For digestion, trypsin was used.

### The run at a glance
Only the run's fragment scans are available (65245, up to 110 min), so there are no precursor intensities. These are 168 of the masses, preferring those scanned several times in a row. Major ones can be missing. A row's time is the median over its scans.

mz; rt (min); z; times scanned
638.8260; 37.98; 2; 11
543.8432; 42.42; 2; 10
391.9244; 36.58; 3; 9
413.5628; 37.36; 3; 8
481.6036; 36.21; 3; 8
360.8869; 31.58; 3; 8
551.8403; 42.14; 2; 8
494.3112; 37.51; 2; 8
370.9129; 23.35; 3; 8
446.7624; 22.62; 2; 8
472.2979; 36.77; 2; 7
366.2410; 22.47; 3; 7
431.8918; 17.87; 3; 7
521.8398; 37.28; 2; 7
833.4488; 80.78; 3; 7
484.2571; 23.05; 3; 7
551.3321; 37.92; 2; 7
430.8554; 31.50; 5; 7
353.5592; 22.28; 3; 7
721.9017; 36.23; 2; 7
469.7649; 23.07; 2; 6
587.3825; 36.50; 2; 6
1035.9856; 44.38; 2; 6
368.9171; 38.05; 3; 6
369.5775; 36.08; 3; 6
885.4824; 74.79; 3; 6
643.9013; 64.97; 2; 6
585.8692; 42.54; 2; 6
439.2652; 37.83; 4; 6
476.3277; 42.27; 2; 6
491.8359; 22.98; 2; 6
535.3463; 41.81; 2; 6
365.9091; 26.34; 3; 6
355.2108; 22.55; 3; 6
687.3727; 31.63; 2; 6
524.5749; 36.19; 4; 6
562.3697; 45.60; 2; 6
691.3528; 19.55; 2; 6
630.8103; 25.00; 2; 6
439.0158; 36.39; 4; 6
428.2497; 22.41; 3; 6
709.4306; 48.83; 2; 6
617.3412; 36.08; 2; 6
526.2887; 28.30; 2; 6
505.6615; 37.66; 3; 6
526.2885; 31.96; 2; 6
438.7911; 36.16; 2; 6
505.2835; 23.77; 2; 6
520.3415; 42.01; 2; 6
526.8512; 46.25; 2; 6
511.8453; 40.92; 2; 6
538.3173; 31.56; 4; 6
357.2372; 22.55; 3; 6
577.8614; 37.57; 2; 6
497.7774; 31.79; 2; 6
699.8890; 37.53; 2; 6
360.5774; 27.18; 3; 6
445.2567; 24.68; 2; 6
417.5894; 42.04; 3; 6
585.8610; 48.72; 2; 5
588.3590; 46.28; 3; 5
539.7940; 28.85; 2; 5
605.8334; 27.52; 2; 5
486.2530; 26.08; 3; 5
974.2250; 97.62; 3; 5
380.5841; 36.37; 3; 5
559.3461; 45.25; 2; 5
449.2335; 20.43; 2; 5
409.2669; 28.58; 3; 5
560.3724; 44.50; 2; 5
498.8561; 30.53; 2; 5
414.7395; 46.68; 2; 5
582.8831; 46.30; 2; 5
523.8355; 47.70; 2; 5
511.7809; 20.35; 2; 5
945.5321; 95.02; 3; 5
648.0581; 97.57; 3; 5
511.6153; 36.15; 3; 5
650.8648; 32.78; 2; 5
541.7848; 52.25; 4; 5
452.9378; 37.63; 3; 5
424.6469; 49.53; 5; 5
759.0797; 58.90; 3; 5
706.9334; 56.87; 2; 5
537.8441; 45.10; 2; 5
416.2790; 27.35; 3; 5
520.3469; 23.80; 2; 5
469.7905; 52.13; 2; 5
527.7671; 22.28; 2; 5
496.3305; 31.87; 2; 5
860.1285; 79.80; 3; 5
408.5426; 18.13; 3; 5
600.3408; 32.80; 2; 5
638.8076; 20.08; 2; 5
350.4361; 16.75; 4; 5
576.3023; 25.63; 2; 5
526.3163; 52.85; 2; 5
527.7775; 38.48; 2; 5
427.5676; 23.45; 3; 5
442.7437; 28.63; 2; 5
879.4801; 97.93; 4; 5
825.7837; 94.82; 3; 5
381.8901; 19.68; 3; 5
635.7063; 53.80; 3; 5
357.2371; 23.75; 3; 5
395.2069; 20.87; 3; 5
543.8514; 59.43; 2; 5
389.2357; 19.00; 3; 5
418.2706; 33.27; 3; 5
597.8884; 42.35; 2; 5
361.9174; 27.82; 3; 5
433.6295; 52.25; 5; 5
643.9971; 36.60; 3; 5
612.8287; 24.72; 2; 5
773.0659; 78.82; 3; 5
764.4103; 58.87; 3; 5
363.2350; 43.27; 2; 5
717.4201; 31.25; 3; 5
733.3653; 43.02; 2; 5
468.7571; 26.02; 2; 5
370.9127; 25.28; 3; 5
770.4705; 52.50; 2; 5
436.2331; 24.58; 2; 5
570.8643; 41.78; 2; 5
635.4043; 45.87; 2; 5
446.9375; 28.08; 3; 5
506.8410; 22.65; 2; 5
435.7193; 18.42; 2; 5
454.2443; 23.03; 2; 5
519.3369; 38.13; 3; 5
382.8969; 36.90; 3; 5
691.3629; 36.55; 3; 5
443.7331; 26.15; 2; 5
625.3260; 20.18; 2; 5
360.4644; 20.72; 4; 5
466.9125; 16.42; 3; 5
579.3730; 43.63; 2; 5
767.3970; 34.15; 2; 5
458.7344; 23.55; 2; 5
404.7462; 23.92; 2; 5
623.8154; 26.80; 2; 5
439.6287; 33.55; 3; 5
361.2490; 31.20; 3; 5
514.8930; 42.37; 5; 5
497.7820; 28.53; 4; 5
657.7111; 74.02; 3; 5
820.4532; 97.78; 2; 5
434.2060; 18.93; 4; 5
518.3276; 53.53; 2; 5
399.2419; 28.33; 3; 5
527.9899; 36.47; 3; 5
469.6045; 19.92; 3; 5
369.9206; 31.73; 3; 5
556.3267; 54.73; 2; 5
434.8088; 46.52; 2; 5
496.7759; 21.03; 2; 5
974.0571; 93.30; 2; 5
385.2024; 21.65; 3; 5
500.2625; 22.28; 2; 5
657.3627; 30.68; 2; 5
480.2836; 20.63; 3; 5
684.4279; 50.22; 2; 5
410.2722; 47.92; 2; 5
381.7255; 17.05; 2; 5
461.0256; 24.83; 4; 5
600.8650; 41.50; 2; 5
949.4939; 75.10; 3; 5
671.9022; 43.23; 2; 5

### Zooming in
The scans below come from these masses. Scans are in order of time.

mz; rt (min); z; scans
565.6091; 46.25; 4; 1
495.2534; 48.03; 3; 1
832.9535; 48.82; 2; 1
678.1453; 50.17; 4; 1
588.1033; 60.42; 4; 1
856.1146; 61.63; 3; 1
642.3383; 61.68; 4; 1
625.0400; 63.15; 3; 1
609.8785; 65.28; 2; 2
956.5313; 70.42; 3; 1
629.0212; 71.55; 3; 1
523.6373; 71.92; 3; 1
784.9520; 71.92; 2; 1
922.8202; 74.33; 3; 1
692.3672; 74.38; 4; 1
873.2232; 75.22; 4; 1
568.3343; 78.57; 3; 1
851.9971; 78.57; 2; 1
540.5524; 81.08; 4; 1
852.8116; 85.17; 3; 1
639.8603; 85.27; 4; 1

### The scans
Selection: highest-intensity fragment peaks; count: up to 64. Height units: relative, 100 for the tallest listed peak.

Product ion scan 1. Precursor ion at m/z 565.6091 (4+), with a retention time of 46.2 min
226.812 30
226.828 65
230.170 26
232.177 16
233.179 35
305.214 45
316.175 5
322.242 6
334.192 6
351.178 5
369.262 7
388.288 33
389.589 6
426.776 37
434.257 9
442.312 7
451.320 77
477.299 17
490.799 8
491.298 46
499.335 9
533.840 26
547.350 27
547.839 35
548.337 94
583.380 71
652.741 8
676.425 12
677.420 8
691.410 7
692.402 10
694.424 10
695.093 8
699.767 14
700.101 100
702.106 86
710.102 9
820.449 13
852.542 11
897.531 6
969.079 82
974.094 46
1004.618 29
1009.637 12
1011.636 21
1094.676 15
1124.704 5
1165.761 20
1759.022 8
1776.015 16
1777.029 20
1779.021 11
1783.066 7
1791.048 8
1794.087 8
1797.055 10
ID: [TMTpro]-K[TMTpro]DEIPANK[TMTpro]K[TMTpro] (confidence 99%)
Ion assignments: whole tag 305.214, b1^2+ 369.262, b2^2+ 426.776, y2^2+ 442.312, y1 451.320, b3^2+ 491.298, y3^2+ 499.335, b4^2+ 547.839, y5^2+ 583.380, b2 852.542, b4 1094.676, y5 1165.761

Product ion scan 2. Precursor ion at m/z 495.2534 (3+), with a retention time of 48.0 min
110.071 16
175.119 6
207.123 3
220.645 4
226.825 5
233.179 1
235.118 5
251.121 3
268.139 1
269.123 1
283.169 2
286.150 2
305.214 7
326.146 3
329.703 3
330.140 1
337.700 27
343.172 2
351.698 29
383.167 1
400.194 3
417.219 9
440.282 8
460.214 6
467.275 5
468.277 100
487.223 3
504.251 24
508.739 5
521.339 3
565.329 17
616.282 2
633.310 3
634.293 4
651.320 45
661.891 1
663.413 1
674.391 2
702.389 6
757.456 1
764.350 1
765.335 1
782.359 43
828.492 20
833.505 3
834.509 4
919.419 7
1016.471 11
ID: [TMTpro]-YPHMFSGGQR (confidence 99%)
Ion assignments: imm H 110.071, y1 175.119, int PH-CO 207.123, int PH 235.118, y2-NH3 286.150, whole tag 305.214, int SGGQ 330.140, y3-NH3 343.172, b3^2+ 351.698, y7-NH3^2+ 383.167, y4-NH3 400.194, y4 417.219, a1 440.282, y8^2+ 460.214, b1 468.277, y5-NH3 487.223, y5 504.251, y9^2+ 508.739, b2 565.329, y6-H2O 633.310, y6-NH3 634.293, y6 651.320, a3 674.391, b3 702.389, y7-H2O 764.350, y7-NH3 765.335, y7 782.359, y8 919.419, y9 1016.471

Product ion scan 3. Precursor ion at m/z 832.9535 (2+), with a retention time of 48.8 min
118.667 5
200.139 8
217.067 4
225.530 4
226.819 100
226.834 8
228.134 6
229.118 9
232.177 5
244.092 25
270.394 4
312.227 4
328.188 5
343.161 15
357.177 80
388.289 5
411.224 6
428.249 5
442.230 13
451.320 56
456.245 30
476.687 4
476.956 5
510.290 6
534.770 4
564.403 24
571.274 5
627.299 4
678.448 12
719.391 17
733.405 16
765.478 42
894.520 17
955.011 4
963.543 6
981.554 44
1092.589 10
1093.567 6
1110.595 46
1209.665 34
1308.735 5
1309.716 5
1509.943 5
ID: IDQVVESESNLK[TMTpro] (confidence 99%)
Ion assignments: int QV-CO 200.139, int QV 228.134, b2 229.118, int DQ 244.092, int VVE 328.188, int DQV 343.161, b3 357.177, a4 428.249, int DQVV 442.230, y1 451.320, b4 456.245, y2 564.403, y3 678.448, y4 765.478, y5 894.520, y6-H2O 963.543, y6 981.554, y7-H2O 1092.589, y7-NH3 1093.567, y7 1110.595, y8 1209.665, y9 1308.735

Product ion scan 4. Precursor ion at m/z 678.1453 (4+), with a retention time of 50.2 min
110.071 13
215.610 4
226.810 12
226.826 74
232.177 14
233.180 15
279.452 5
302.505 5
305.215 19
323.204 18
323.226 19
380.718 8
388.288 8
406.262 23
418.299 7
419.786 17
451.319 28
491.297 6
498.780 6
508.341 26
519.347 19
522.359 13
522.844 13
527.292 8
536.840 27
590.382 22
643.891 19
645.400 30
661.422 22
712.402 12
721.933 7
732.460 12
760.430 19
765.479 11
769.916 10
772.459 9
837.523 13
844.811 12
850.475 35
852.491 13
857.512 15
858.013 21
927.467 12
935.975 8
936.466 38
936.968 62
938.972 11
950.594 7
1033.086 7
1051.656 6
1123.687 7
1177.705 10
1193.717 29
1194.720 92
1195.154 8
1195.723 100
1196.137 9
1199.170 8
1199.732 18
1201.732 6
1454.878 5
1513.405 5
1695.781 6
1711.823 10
ID: [TMTpro]-TK[TMTpro]PHVN[Deamidated]VGTIGHVDHGK[TMTpro] (confidence 99%)
Ion assignments: imm H 110.071, whole tag 305.215, y3^2+ 323.204, y4^2+ 380.718, b1 406.262, b2^2+ 419.786, y1 451.319, y6^2+ 498.780, y2 508.341, y7^2+ 527.292, b4^2+ 536.840, b6^2+ 643.891, y3 645.400, y11^2+ 712.402, b8^2+ 721.933, y4 760.430, y12^2+ 769.916, b9^2+ 772.459, b11^2+ 857.512, b11^2+ 13C 858.013, b14^2+ 1033.086

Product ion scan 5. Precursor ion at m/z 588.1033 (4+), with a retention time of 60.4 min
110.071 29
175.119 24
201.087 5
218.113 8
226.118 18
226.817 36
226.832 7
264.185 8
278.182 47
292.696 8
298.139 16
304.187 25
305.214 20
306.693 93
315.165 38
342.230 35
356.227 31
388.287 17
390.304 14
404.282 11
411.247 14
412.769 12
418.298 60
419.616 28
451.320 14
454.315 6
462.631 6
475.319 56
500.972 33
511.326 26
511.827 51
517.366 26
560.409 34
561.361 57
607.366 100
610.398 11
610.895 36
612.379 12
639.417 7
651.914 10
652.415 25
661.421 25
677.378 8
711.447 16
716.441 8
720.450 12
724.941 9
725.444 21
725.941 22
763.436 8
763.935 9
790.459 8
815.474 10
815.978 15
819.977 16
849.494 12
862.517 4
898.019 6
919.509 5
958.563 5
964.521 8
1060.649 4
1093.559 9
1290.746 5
ID: [TMTpro]-LHGVLK[TMTpro]EDELPVVHR (confidence 99%)
Ion assignments: imm H 110.071, y1 175.119, b2^2+ 278.182, y5^2+ 304.187, whole tag 305.214, b3^2+ 306.693, b4^2+ 356.227, a1 390.304, y3 411.247, b5^2+ 412.769, b1 418.298, b6^3+ 419.616, b7^3+ 462.631, b8^3+ 500.972, y5 607.366, b3 612.379, int K[TMTpro]ED 677.378, b4 711.447, y6 720.450, y10^2+ 763.436, y10^2+ 13C 763.935, int LK[TMTpro]ED 790.459, b9^2+ 815.474, b9^2+ 13C 815.978, y11^2+ 819.977, y7 849.494, y13^2+ 898.019, y8 964.521, y9 1093.559

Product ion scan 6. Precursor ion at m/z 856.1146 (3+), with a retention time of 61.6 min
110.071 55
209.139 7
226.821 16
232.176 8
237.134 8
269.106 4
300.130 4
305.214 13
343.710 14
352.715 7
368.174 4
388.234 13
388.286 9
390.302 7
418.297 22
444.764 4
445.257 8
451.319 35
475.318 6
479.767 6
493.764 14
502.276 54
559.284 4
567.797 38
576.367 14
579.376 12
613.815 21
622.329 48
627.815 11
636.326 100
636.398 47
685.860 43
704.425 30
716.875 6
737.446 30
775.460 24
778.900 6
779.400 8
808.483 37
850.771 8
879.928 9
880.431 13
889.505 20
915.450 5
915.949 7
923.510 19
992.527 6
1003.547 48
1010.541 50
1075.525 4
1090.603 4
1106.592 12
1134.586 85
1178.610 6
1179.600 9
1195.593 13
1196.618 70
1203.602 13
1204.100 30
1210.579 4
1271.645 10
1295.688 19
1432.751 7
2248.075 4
ID: [TMTpro]-LGTQANNMHVWSDATGQK[TMTpro] (confidence 99%)
Ion assignments: imm H 110.071, int HV-CO 209.139, int HV 237.134, int MH 269.106, int ANN 300.130, whole tag 305.214, int MHV 368.174, a1 390.302, b1 418.297, y1 451.319, b2 475.318, b3 576.367, y2 579.376, b9-NH3^2+ 627.815, b9^2+ 636.326, y3 636.398, b10^2+ 685.860, b4 704.425, y10^2+ 716.875, y4 737.446, b5 775.460, b11^2+ 778.900, b11^2+ 13C 779.400, y5 808.483, b13^2+ 879.928, b13^2+ 13C 880.431, b6 889.505, b14^2+ 915.450, b14^2+ 13C 915.949, y6 923.510, y7-H2O 992.527, b7 1003.547, y7 1010.541, a8 1106.592, b8 1134.586, y8-H2O 1178.610, y8-NH3 1179.600, y8 1196.618, b9 1271.645, y9 1295.688, y10 1432.751

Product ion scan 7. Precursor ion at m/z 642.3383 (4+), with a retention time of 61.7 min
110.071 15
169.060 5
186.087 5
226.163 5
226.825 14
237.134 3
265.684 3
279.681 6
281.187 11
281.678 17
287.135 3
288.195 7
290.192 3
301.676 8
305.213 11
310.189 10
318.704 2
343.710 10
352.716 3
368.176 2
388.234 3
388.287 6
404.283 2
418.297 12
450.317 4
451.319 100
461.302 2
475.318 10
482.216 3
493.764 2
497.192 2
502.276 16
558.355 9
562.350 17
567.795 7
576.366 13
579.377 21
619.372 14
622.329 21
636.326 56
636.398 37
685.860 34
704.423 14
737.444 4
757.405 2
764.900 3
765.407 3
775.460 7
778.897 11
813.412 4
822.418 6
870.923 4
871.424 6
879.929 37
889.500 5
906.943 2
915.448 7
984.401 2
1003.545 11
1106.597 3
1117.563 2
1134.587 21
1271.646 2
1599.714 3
The same neutral mass as scan 6, in a different charge state and at about the same time. Shared peaks include scan 6's b10^2+, b11^2+, b13^2+, b14^2+, y1, y2, y3 and y4.
ID: [TMTpro]-LGTQANNMHVWSDATGQK[TMTpro] (confidence 99%)
Ion assignments: imm H 110.071, int AN 186.087, y1^2+ 226.163, int HV 237.134, y2-NH3^2+ 281.678, int GTQ 287.135, y2^2+ 290.192, whole tag 305.213, y3-NH3^2+ 310.189, y3^2+ 318.704, int MHV 368.176, b1 418.297, y1 451.319, b2 475.318, int NMHV 482.216, int NNMH 497.192, b3-H2O 558.355, y2-NH3 562.350, b3 576.366, y2 579.377, y3-NH3 619.372, b9^2+ 636.326, y3 636.398, b10^2+ 685.860, b4 704.423, y4 737.444, b5 775.460, b11^2+ 778.897, b12-H2O^2+ 813.412, b12^2+ 822.418, b13-H2O^2+ 870.923, b13-NH3^2+ 871.424, b13^2+ 879.929, b6 889.500, b14^2+ 915.448, b7 1003.545, a8 1106.597, b8-NH3 1117.563, b8 1134.587, b9 1271.646

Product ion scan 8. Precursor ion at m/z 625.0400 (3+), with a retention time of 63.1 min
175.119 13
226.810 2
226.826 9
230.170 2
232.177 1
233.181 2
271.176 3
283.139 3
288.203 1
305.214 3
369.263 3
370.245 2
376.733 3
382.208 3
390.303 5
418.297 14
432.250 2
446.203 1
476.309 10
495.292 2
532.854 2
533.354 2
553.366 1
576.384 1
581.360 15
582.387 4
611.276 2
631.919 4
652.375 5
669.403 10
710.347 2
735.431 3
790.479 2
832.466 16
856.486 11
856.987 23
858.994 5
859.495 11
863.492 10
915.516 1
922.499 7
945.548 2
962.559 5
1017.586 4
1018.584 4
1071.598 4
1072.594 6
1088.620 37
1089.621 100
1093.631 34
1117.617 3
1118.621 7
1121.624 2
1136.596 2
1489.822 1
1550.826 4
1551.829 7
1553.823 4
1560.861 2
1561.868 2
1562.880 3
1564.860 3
ID: [TMTpro]-K[TMTpro]VDLVVYTGDR (confidence 90%)
Ion assignments: y1 175.119, whole tag 305.214, b1^2+ 369.263, b3^2+ 476.309, b4^2+ 532.854, b5^2+ 582.387, y5 611.276, b6^2+ 631.919, y6 710.347, y8 922.499, y10 1136.596

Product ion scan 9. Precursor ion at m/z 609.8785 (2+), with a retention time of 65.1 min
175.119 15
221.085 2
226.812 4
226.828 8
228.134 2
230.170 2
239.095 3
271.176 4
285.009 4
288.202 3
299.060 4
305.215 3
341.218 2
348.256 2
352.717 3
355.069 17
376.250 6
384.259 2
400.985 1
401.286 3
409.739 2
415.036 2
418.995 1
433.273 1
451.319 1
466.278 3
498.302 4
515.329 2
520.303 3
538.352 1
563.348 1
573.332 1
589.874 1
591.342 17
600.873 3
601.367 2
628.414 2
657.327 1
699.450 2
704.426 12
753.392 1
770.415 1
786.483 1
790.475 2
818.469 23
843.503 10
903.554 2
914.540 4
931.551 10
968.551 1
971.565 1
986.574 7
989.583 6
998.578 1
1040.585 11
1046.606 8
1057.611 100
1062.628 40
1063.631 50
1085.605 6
ID: [TMTpro]-AGSALNLIR (confidence 99%)
Ion assignments: y1 175.119, y2-NH3 271.176, y2 288.202, whole tag 305.215, int LNL 341.218, a1 348.256, b1 376.250, y3-NH3 384.259, y3 401.286, b2 433.273, y4-NH3 498.302, y4 515.329, b3 520.303, a4 563.348, b4-H2O 573.332, b4 591.342, parent-H2O^2+ 600.873, parent-NH3^2+ 601.367, y5 628.414, y6 699.450, b5 704.426, y7 786.483, a6 790.475, b6 818.469, y8 843.503, a7 903.554, b7 931.551

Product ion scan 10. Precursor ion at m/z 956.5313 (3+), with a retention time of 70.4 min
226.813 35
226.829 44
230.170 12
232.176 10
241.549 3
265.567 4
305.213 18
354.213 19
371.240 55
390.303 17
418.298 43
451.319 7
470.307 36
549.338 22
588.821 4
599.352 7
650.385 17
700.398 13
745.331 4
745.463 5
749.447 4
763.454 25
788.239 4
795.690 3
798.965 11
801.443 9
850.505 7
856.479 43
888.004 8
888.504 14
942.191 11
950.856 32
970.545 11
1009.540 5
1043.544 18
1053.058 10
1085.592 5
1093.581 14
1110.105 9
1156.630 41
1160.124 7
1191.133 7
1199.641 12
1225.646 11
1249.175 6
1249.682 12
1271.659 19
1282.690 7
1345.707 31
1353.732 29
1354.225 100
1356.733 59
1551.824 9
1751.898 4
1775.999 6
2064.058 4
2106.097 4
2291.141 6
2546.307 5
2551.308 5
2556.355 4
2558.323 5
ID: [TMTpro]-IMTLSNEK[TMTpro]ADINQTTEVPVR (confidence 99%)
Ion assignments: whole tag 305.213, y3-NH3 354.213, y3 371.240, a1 390.303, b1 418.298, y4 470.307, b2 549.338, y5 599.352, b3 650.385, y6 700.398, b4-H2O 745.463, b8^2+ 763.454, b9^2+ 798.965, y7 801.443, b5 850.505, b10^2+ 856.479, y13^2+ 888.004, y13^2+ 13C 888.504, parent-NH3^3+ 950.856, y15^2+ 1009.540, y9 1043.544, y16^2+ 1053.058, b7 1093.581, y10 1156.630, y18^2+ 1160.124, b16-NH3^2+ 1191.133, b16^2+ 1199.641, y19^2+ 1225.646, b17^2+ 1249.175, b17^2+ 13C 1249.682, y11 1271.659

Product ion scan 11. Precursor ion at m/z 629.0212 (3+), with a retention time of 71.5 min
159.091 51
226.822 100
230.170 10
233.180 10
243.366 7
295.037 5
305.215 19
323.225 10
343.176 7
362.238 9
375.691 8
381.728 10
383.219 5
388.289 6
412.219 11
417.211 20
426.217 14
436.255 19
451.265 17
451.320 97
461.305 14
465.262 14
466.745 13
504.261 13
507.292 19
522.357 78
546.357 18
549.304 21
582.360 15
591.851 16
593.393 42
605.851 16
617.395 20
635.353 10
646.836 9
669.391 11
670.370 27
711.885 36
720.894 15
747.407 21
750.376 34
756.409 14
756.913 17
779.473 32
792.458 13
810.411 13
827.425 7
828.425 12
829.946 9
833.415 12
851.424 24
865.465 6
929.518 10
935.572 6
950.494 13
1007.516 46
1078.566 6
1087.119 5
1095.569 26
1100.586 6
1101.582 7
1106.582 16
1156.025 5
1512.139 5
ID: [TMTpro]-MAQDTVGVWAAK[TMTpro] (confidence 99%)
Ion assignments: imm W 159.091, whole tag 305.215, int GVW 343.176, y4-NH3^2+ 381.728, b1 436.255, y1 451.320, b2 507.292, y2 522.357, y3 593.393, b3 635.353, b4 750.376, y4 779.473, b5-H2O 833.415, b5 851.424, y6 935.572, b6 950.494, b7 1007.516, b8 1106.582

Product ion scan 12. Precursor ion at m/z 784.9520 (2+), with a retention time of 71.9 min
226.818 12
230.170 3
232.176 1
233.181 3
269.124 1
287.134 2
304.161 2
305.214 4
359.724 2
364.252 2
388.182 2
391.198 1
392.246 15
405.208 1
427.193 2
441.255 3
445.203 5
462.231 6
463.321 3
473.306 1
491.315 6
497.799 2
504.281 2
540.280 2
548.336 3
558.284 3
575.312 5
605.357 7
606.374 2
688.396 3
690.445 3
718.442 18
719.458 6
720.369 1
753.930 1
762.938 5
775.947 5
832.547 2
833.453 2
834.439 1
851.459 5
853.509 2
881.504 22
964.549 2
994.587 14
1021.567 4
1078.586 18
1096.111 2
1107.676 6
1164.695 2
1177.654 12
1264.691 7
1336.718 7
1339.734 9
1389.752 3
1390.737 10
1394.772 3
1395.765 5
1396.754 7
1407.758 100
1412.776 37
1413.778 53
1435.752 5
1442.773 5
ID: [TMTpro]-SVGGLYIIGTER (confidence 99%)
Ion assignments: y2-NH3 287.134, y2 304.161, whole tag 305.214, a1 364.252, y3-NH3 388.182, int GGLY 391.198, b1 392.246, y3 405.208, y4-NH3 445.203, y4 462.231, a2 463.321, b2-H2O 473.306, b2 491.315, b3 548.336, y5-NH3 558.284, y5 575.312, b4 605.357, y6 688.396, a5 690.445, b5 718.442, parent-H2O^2+ 775.947, y7-H2O 833.453, y7-NH3 834.439, y7 851.459, a6 853.509, b6 881.504, y8 964.549, b7 994.587, y9 1021.567, y10 1078.586, b8 1107.676, b9 1164.695, y11 1177.654, b11 1394.772, b11 13C 1395.765

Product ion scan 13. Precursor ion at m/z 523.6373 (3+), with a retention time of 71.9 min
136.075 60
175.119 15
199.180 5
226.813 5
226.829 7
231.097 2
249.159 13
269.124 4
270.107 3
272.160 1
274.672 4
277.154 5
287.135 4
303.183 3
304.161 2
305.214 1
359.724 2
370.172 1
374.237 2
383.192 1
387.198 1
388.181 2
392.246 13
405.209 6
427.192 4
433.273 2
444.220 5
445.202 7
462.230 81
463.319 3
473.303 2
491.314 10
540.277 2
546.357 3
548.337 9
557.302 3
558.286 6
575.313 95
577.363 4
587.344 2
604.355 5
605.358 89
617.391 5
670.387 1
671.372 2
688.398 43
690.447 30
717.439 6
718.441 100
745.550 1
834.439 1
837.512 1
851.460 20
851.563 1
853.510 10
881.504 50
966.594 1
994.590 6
The same neutral mass as scan 12, at another charge and at about the same time. The peaks in common include that scan's b6, b7, y2, y3, y4, y5, y6 and y7.
ID: [TMTpro]-SVGGLYIIGTER (confidence 99%)
Ion assignments: imm Y 136.075, y1 175.119, int TE 231.097, int LY-CO 249.159, int IGT 272.160, int LY 277.154, y2-NH3 287.135, y2 304.161, whole tag 305.214, y3-H2O 387.198, y3-NH3 388.181, b1 392.246, y3 405.209, y4-H2O 444.220, y4-NH3 445.202, y4 462.230, a2 463.319, b2-H2O 473.303, b2 491.314, b3 548.337, y5-H2O 557.302, y5-NH3 558.286, y5 575.313, a4 577.363, b4-H2O 587.344, b4 605.358, y6-H2O 670.387, y6-NH3 671.372, y6 688.398, a5 690.447, b5 718.441, y7-NH3 834.439, y7 851.460, a6 853.510, b6 881.504, a7 966.594, b7 994.590

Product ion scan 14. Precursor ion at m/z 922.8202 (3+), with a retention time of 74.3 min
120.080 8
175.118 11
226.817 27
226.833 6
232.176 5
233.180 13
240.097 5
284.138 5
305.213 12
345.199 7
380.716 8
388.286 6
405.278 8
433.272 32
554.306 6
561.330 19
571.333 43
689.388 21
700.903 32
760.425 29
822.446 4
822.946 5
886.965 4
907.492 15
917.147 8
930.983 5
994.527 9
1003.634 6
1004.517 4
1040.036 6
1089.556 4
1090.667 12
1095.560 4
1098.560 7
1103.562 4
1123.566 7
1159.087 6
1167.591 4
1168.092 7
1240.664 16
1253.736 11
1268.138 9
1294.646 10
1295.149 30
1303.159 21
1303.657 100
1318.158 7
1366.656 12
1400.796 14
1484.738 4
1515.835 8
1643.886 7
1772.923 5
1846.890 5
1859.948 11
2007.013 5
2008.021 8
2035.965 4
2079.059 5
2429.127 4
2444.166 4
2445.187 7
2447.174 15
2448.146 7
ID: [TMTpro]-QQQAFSEQDFYSK[TMTpro]PWLR (confidence 99%)
Ion assignments: imm F 120.080, y1 175.118, int PW 284.138, whole tag 305.213, a1 405.278, b1 433.272, y4-NH3 554.306, b2 561.330, y4 571.333, b3 689.388, y8^2+ 700.903, b4 760.425, y10^2+ 822.446, y10^2+ 13C 822.946, y11^2+ 886.965, b5 907.492, parent-NH3^3+ 917.147, b6 994.527, y5 1003.634, b13-H2O^2+ 1089.556, y6 1090.667, b13^2+ 1098.560, y15^2+ 1103.562, b7 1123.566, y16-NH3^2+ 1159.087, y16^2+ 1167.591, y16^2+ 13C 1168.092, y7 1253.736, b9 1366.656, y8 1400.796, y9 1515.835, y10 1643.886, y11 1772.923, y12 1859.948, y13 2007.013, y13 13C 2008.021

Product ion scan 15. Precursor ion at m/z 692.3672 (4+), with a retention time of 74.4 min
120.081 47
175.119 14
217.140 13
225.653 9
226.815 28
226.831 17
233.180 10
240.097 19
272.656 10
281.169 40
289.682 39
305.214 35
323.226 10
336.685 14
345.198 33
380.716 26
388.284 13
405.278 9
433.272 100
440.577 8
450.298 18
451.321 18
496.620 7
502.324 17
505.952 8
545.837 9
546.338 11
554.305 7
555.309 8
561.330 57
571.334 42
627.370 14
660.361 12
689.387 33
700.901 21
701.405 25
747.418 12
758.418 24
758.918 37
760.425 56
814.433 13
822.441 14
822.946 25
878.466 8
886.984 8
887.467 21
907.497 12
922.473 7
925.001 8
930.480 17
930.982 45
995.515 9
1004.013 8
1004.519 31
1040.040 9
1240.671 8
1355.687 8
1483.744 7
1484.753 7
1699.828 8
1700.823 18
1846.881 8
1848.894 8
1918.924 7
Same neutral mass as scan 14, at another charge and at about the same time. Shared peaks include scan 14's b2, b3, b4, b5, y1, y4, y8^2+ and y10^2+.
ID: [TMTpro]-QQQAFSEQDFYSK[TMTpro]PWLR (confidence 99%)
Ion assignments: imm F 120.081, y1 175.119, whole tag 305.214, a1 405.278, b1 433.272, y5^2+ 502.324, y9^3+ 505.952, y6^2+ 545.837, y6^2+ 13C 546.338, y4-NH3 554.305, b2 561.330, y4 571.334, y7^2+ 627.370, b3 689.387, y8^2+ 700.901, y8^2+ 13C 701.405, y9^2+ 758.418, y9^2+ 13C 758.918, b4 760.425, y10^2+ 822.441, y10^2+ 13C 822.946, y11-NH3^2+ 878.466, b5 907.497, y12^2+ 930.480, y13-NH3^2+ 995.515, y13^2+ 1004.013

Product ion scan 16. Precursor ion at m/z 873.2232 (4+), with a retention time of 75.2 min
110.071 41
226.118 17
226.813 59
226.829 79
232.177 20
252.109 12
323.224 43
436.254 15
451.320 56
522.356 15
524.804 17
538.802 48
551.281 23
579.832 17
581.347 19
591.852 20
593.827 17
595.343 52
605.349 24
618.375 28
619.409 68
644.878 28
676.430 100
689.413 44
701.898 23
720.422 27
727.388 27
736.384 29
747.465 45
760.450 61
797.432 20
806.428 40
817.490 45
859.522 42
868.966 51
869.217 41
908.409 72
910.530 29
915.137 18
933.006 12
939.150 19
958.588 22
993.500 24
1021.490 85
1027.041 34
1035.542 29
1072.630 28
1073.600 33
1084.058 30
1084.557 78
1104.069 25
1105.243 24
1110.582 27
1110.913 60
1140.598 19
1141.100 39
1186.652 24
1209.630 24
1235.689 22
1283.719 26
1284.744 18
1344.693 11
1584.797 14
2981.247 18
ID: [TMTpro]-MDNGEGLPQYIK[TMTpro]DHPIYYAGPAK[TMTpro] (confidence 99%)
Ion assignments: imm H 110.071, int AGP 226.118, b1 436.254, y1 451.320, y2 522.356, b2 551.281, y3 619.409, y4 676.430, b14^3+ 736.384, y5 747.465, b16^3+ 806.428, parent-NH3^4+ 868.966, parent-NH3^4+ 13C 869.217, b6 908.409, y6 910.530, b18^3+ 915.137, a7 993.500, b7 1021.490, b13^2+ 1035.542, y7 1073.600, b14^2+ 1104.069, y9 1283.719

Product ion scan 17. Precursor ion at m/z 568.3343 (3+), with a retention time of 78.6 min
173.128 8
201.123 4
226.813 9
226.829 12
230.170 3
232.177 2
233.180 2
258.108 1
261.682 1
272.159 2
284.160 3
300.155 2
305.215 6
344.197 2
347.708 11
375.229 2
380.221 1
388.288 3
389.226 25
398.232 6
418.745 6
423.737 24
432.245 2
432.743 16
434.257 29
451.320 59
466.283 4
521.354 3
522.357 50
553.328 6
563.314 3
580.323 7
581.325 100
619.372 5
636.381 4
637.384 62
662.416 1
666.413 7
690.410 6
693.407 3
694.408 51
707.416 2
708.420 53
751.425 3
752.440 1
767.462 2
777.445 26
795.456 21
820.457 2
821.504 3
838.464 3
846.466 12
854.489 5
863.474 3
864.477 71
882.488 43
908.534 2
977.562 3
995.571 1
ID: [TMTpro]-EFLTSIADAK[TMTpro] (confidence 99%)
Ion assignments: int SI-CO 173.128, int SI 201.123, int ADA 258.108, y2^2+ 261.682, int SIA 272.159, int IAD 300.155, whole tag 305.215, b1 434.257, y1 451.320, y2 522.357, a2 553.328, b2-H2O 563.314, b2 581.325, y3-H2O 619.372, y3 637.384, a3 666.413, y4-H2O 690.410, b3 694.408, y4 708.420, a4 767.462, b4-H2O 777.445, b4 795.456, y5 821.504, a5 854.489, b5-H2O 864.477, b5 882.488, y6 908.534, b6-H2O 977.562, b6 995.571

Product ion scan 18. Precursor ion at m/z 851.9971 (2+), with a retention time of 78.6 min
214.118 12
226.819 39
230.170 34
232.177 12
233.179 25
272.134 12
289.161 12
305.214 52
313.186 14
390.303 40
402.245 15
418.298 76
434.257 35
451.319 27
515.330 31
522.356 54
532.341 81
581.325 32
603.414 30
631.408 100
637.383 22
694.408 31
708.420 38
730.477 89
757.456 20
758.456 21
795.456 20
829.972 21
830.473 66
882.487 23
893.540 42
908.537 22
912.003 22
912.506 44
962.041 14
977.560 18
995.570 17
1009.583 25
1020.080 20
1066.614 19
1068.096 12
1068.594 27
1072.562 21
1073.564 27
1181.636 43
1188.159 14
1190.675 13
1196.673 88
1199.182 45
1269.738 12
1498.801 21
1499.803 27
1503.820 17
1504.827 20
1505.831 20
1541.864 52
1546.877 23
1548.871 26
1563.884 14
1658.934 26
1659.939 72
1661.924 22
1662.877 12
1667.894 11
The same neutral mass as scan 17, in a different charge state and at about the same time. Shared peaks include scan 17's b4, b5, b6, y1, y2, y3, y4 and y6.
ID: [TMTpro]-EFLTSIADAK[TMTpro] (confidence 99%)
Ion assignments: whole tag 305.214, b1 434.257, y1 451.319, y2 522.356, b2 581.325, y3 637.383, b3 694.408, y4 708.420, b4 795.456, b5 882.487, y6 908.537, b6-H2O 977.560, b6 995.570, y7 1009.583, b7 1066.614, b8 1181.636, y9 1269.738
Probably co-isolated: [TMTpro]-INVVYPGK[TMTpro]GEELEILNR (3+), giving y2 289.161, y3 402.245, y4 515.330, b2 532.341, b3 631.408, b4 730.477, y6 757.456, b5 893.540, y9 1072.562, y12 1658.934

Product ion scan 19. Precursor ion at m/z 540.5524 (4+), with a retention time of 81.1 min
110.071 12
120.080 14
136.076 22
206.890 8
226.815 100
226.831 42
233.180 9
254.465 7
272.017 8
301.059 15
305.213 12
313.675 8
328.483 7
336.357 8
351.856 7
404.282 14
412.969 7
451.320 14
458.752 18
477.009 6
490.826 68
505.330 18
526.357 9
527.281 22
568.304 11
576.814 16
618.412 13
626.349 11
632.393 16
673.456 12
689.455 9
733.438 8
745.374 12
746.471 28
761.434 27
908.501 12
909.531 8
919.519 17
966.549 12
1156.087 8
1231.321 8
ID: [TMTpro]-VLDEFVVHTLGENARR (confidence 90%)
Ion assignments: imm H 110.071, imm F 120.080, whole tag 305.213, y9^3+ 351.856, b1 404.282, y8^2+ 458.752, y9^2+ 527.281, y10-NH3^2+ 568.304, y10^2+ 576.814, y11^2+ 626.349, b3 632.393, a4 733.438, b4 761.434, b5 908.501

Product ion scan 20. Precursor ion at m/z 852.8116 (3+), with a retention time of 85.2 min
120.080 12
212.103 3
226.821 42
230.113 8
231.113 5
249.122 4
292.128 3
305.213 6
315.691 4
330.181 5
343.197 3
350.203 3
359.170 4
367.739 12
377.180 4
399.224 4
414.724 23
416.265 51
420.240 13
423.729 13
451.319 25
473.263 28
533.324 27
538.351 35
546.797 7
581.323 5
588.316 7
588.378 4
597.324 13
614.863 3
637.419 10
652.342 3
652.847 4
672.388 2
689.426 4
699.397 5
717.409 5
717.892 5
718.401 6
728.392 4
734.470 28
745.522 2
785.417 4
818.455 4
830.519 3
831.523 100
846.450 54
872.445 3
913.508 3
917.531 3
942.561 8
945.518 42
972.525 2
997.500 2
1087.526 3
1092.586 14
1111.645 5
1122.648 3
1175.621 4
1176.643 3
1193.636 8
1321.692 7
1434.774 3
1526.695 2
ID: [TMTpro]-DLPSEVFTQIYQPPVSK[TMTpro] (confidence 99%)
Ion assignments: imm F 120.080, int TQ-H2O 212.103, int TQ 230.113, int FT-H2O 231.113, int FT 249.122, int YQ 292.128, whole tag 305.213, int TQI 343.197, int FTQ-H2O 359.170, y4^2+ 367.739, int FTQ 377.180, y5^2+ 416.265, b1 420.240, y1 451.319, b2 533.324, y2 538.351, y3 637.419, b4-H2O 699.397, b4 717.409, y4 734.470, a5 818.455, y5 831.523, b5 846.450, y6-NH3 942.561, b6 945.518, b7 1092.586, y7 1122.648, b8-H2O 1175.621, b8 1193.636, b9 1321.692, b10 1434.774

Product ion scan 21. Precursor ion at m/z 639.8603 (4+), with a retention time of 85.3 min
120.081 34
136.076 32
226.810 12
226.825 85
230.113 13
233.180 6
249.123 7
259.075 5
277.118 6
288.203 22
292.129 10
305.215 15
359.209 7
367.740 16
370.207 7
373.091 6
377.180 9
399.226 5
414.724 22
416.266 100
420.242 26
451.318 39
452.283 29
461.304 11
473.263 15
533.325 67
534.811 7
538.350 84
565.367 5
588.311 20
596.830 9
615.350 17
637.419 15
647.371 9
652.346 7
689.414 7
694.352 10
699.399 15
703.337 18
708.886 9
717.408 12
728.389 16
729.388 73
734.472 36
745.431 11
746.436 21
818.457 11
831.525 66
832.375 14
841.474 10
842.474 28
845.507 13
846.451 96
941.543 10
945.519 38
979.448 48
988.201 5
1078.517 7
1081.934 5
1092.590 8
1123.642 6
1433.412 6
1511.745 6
Same neutral mass as scan 20, at another charge and at about the same time. Shared peaks include that scan's b7, y1, y2, y3, y4, y4^2+, y5 and y5^2+.
ID: [TMTpro]-DLPSEVFTQIYQPPVSK[TMTpro] (confidence 99%)
Ion assignments: imm F 120.081, imm Y 136.076, int TQ 230.113, int FT 249.123, int YQ 292.129, whole tag 305.215, y4^2+ 367.740, int FTQ 377.180, y5^2+ 416.266, b1 420.242, y1 451.318, b2 533.325, y2 538.350, y3 637.419, a4 689.414, b4-H2O 699.399, b4 717.408, y4 734.472, a5 818.457, y5 831.525, b5 846.451, b6 945.519, b7 1092.590

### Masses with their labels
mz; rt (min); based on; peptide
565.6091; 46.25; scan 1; [TMTpro]-K[TMTpro]DEIPANK[TMTpro]K[TMTpro]
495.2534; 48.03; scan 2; [TMTpro]-YPHMFSGGQR
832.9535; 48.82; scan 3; IDQVVESESNLK[TMTpro]
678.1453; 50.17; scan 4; [TMTpro]-TK[TMTpro]PHVN[Deamidated]VGTIGHVDHGK[TMTpro]
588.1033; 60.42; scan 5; [TMTpro]-LHGVLK[TMTpro]EDELPVVHR
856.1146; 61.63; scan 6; [TMTpro]-LGTQANNMHVWSDATGQK[TMTpro]
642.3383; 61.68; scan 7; [TMTpro]-LGTQANNMHVWSDATGQK[TMTpro]
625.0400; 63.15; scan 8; [TMTpro]-K[TMTpro]VDLVVYTGDR
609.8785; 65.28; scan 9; [TMTpro]-AGSALNLIR
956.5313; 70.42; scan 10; [TMTpro]-IMTLSNEK[TMTpro]ADINQTTEVPVR
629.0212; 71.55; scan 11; [TMTpro]-MAQDTVGVWAAK[TMTpro]
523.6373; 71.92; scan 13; [TMTpro]-SVGGLYIIGTER
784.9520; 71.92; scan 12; [TMTpro]-SVGGLYIIGTER
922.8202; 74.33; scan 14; [TMTpro]-QQQAFSEQDFYSK[TMTpro]PWLR
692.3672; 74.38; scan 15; [TMTpro]-QQQAFSEQDFYSK[TMTpro]PWLR
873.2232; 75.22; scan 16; [TMTpro]-MDNGEGLPQYIK[TMTpro]DHPIYYAGPAK[TMTpro]
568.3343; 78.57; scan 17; [TMTpro]-EFLTSIADAK[TMTpro]
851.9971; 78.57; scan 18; [TMTpro]-EFLTSIADAK[TMTpro]
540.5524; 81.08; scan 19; [TMTpro]-VLDEFVVHTLGENARR
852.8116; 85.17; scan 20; [TMTpro]-DLPSEVFTQIYQPPVSK[TMTpro]
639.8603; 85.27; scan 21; [TMTpro]-DLPSEVFTQIYQPPVSK[TMTpro]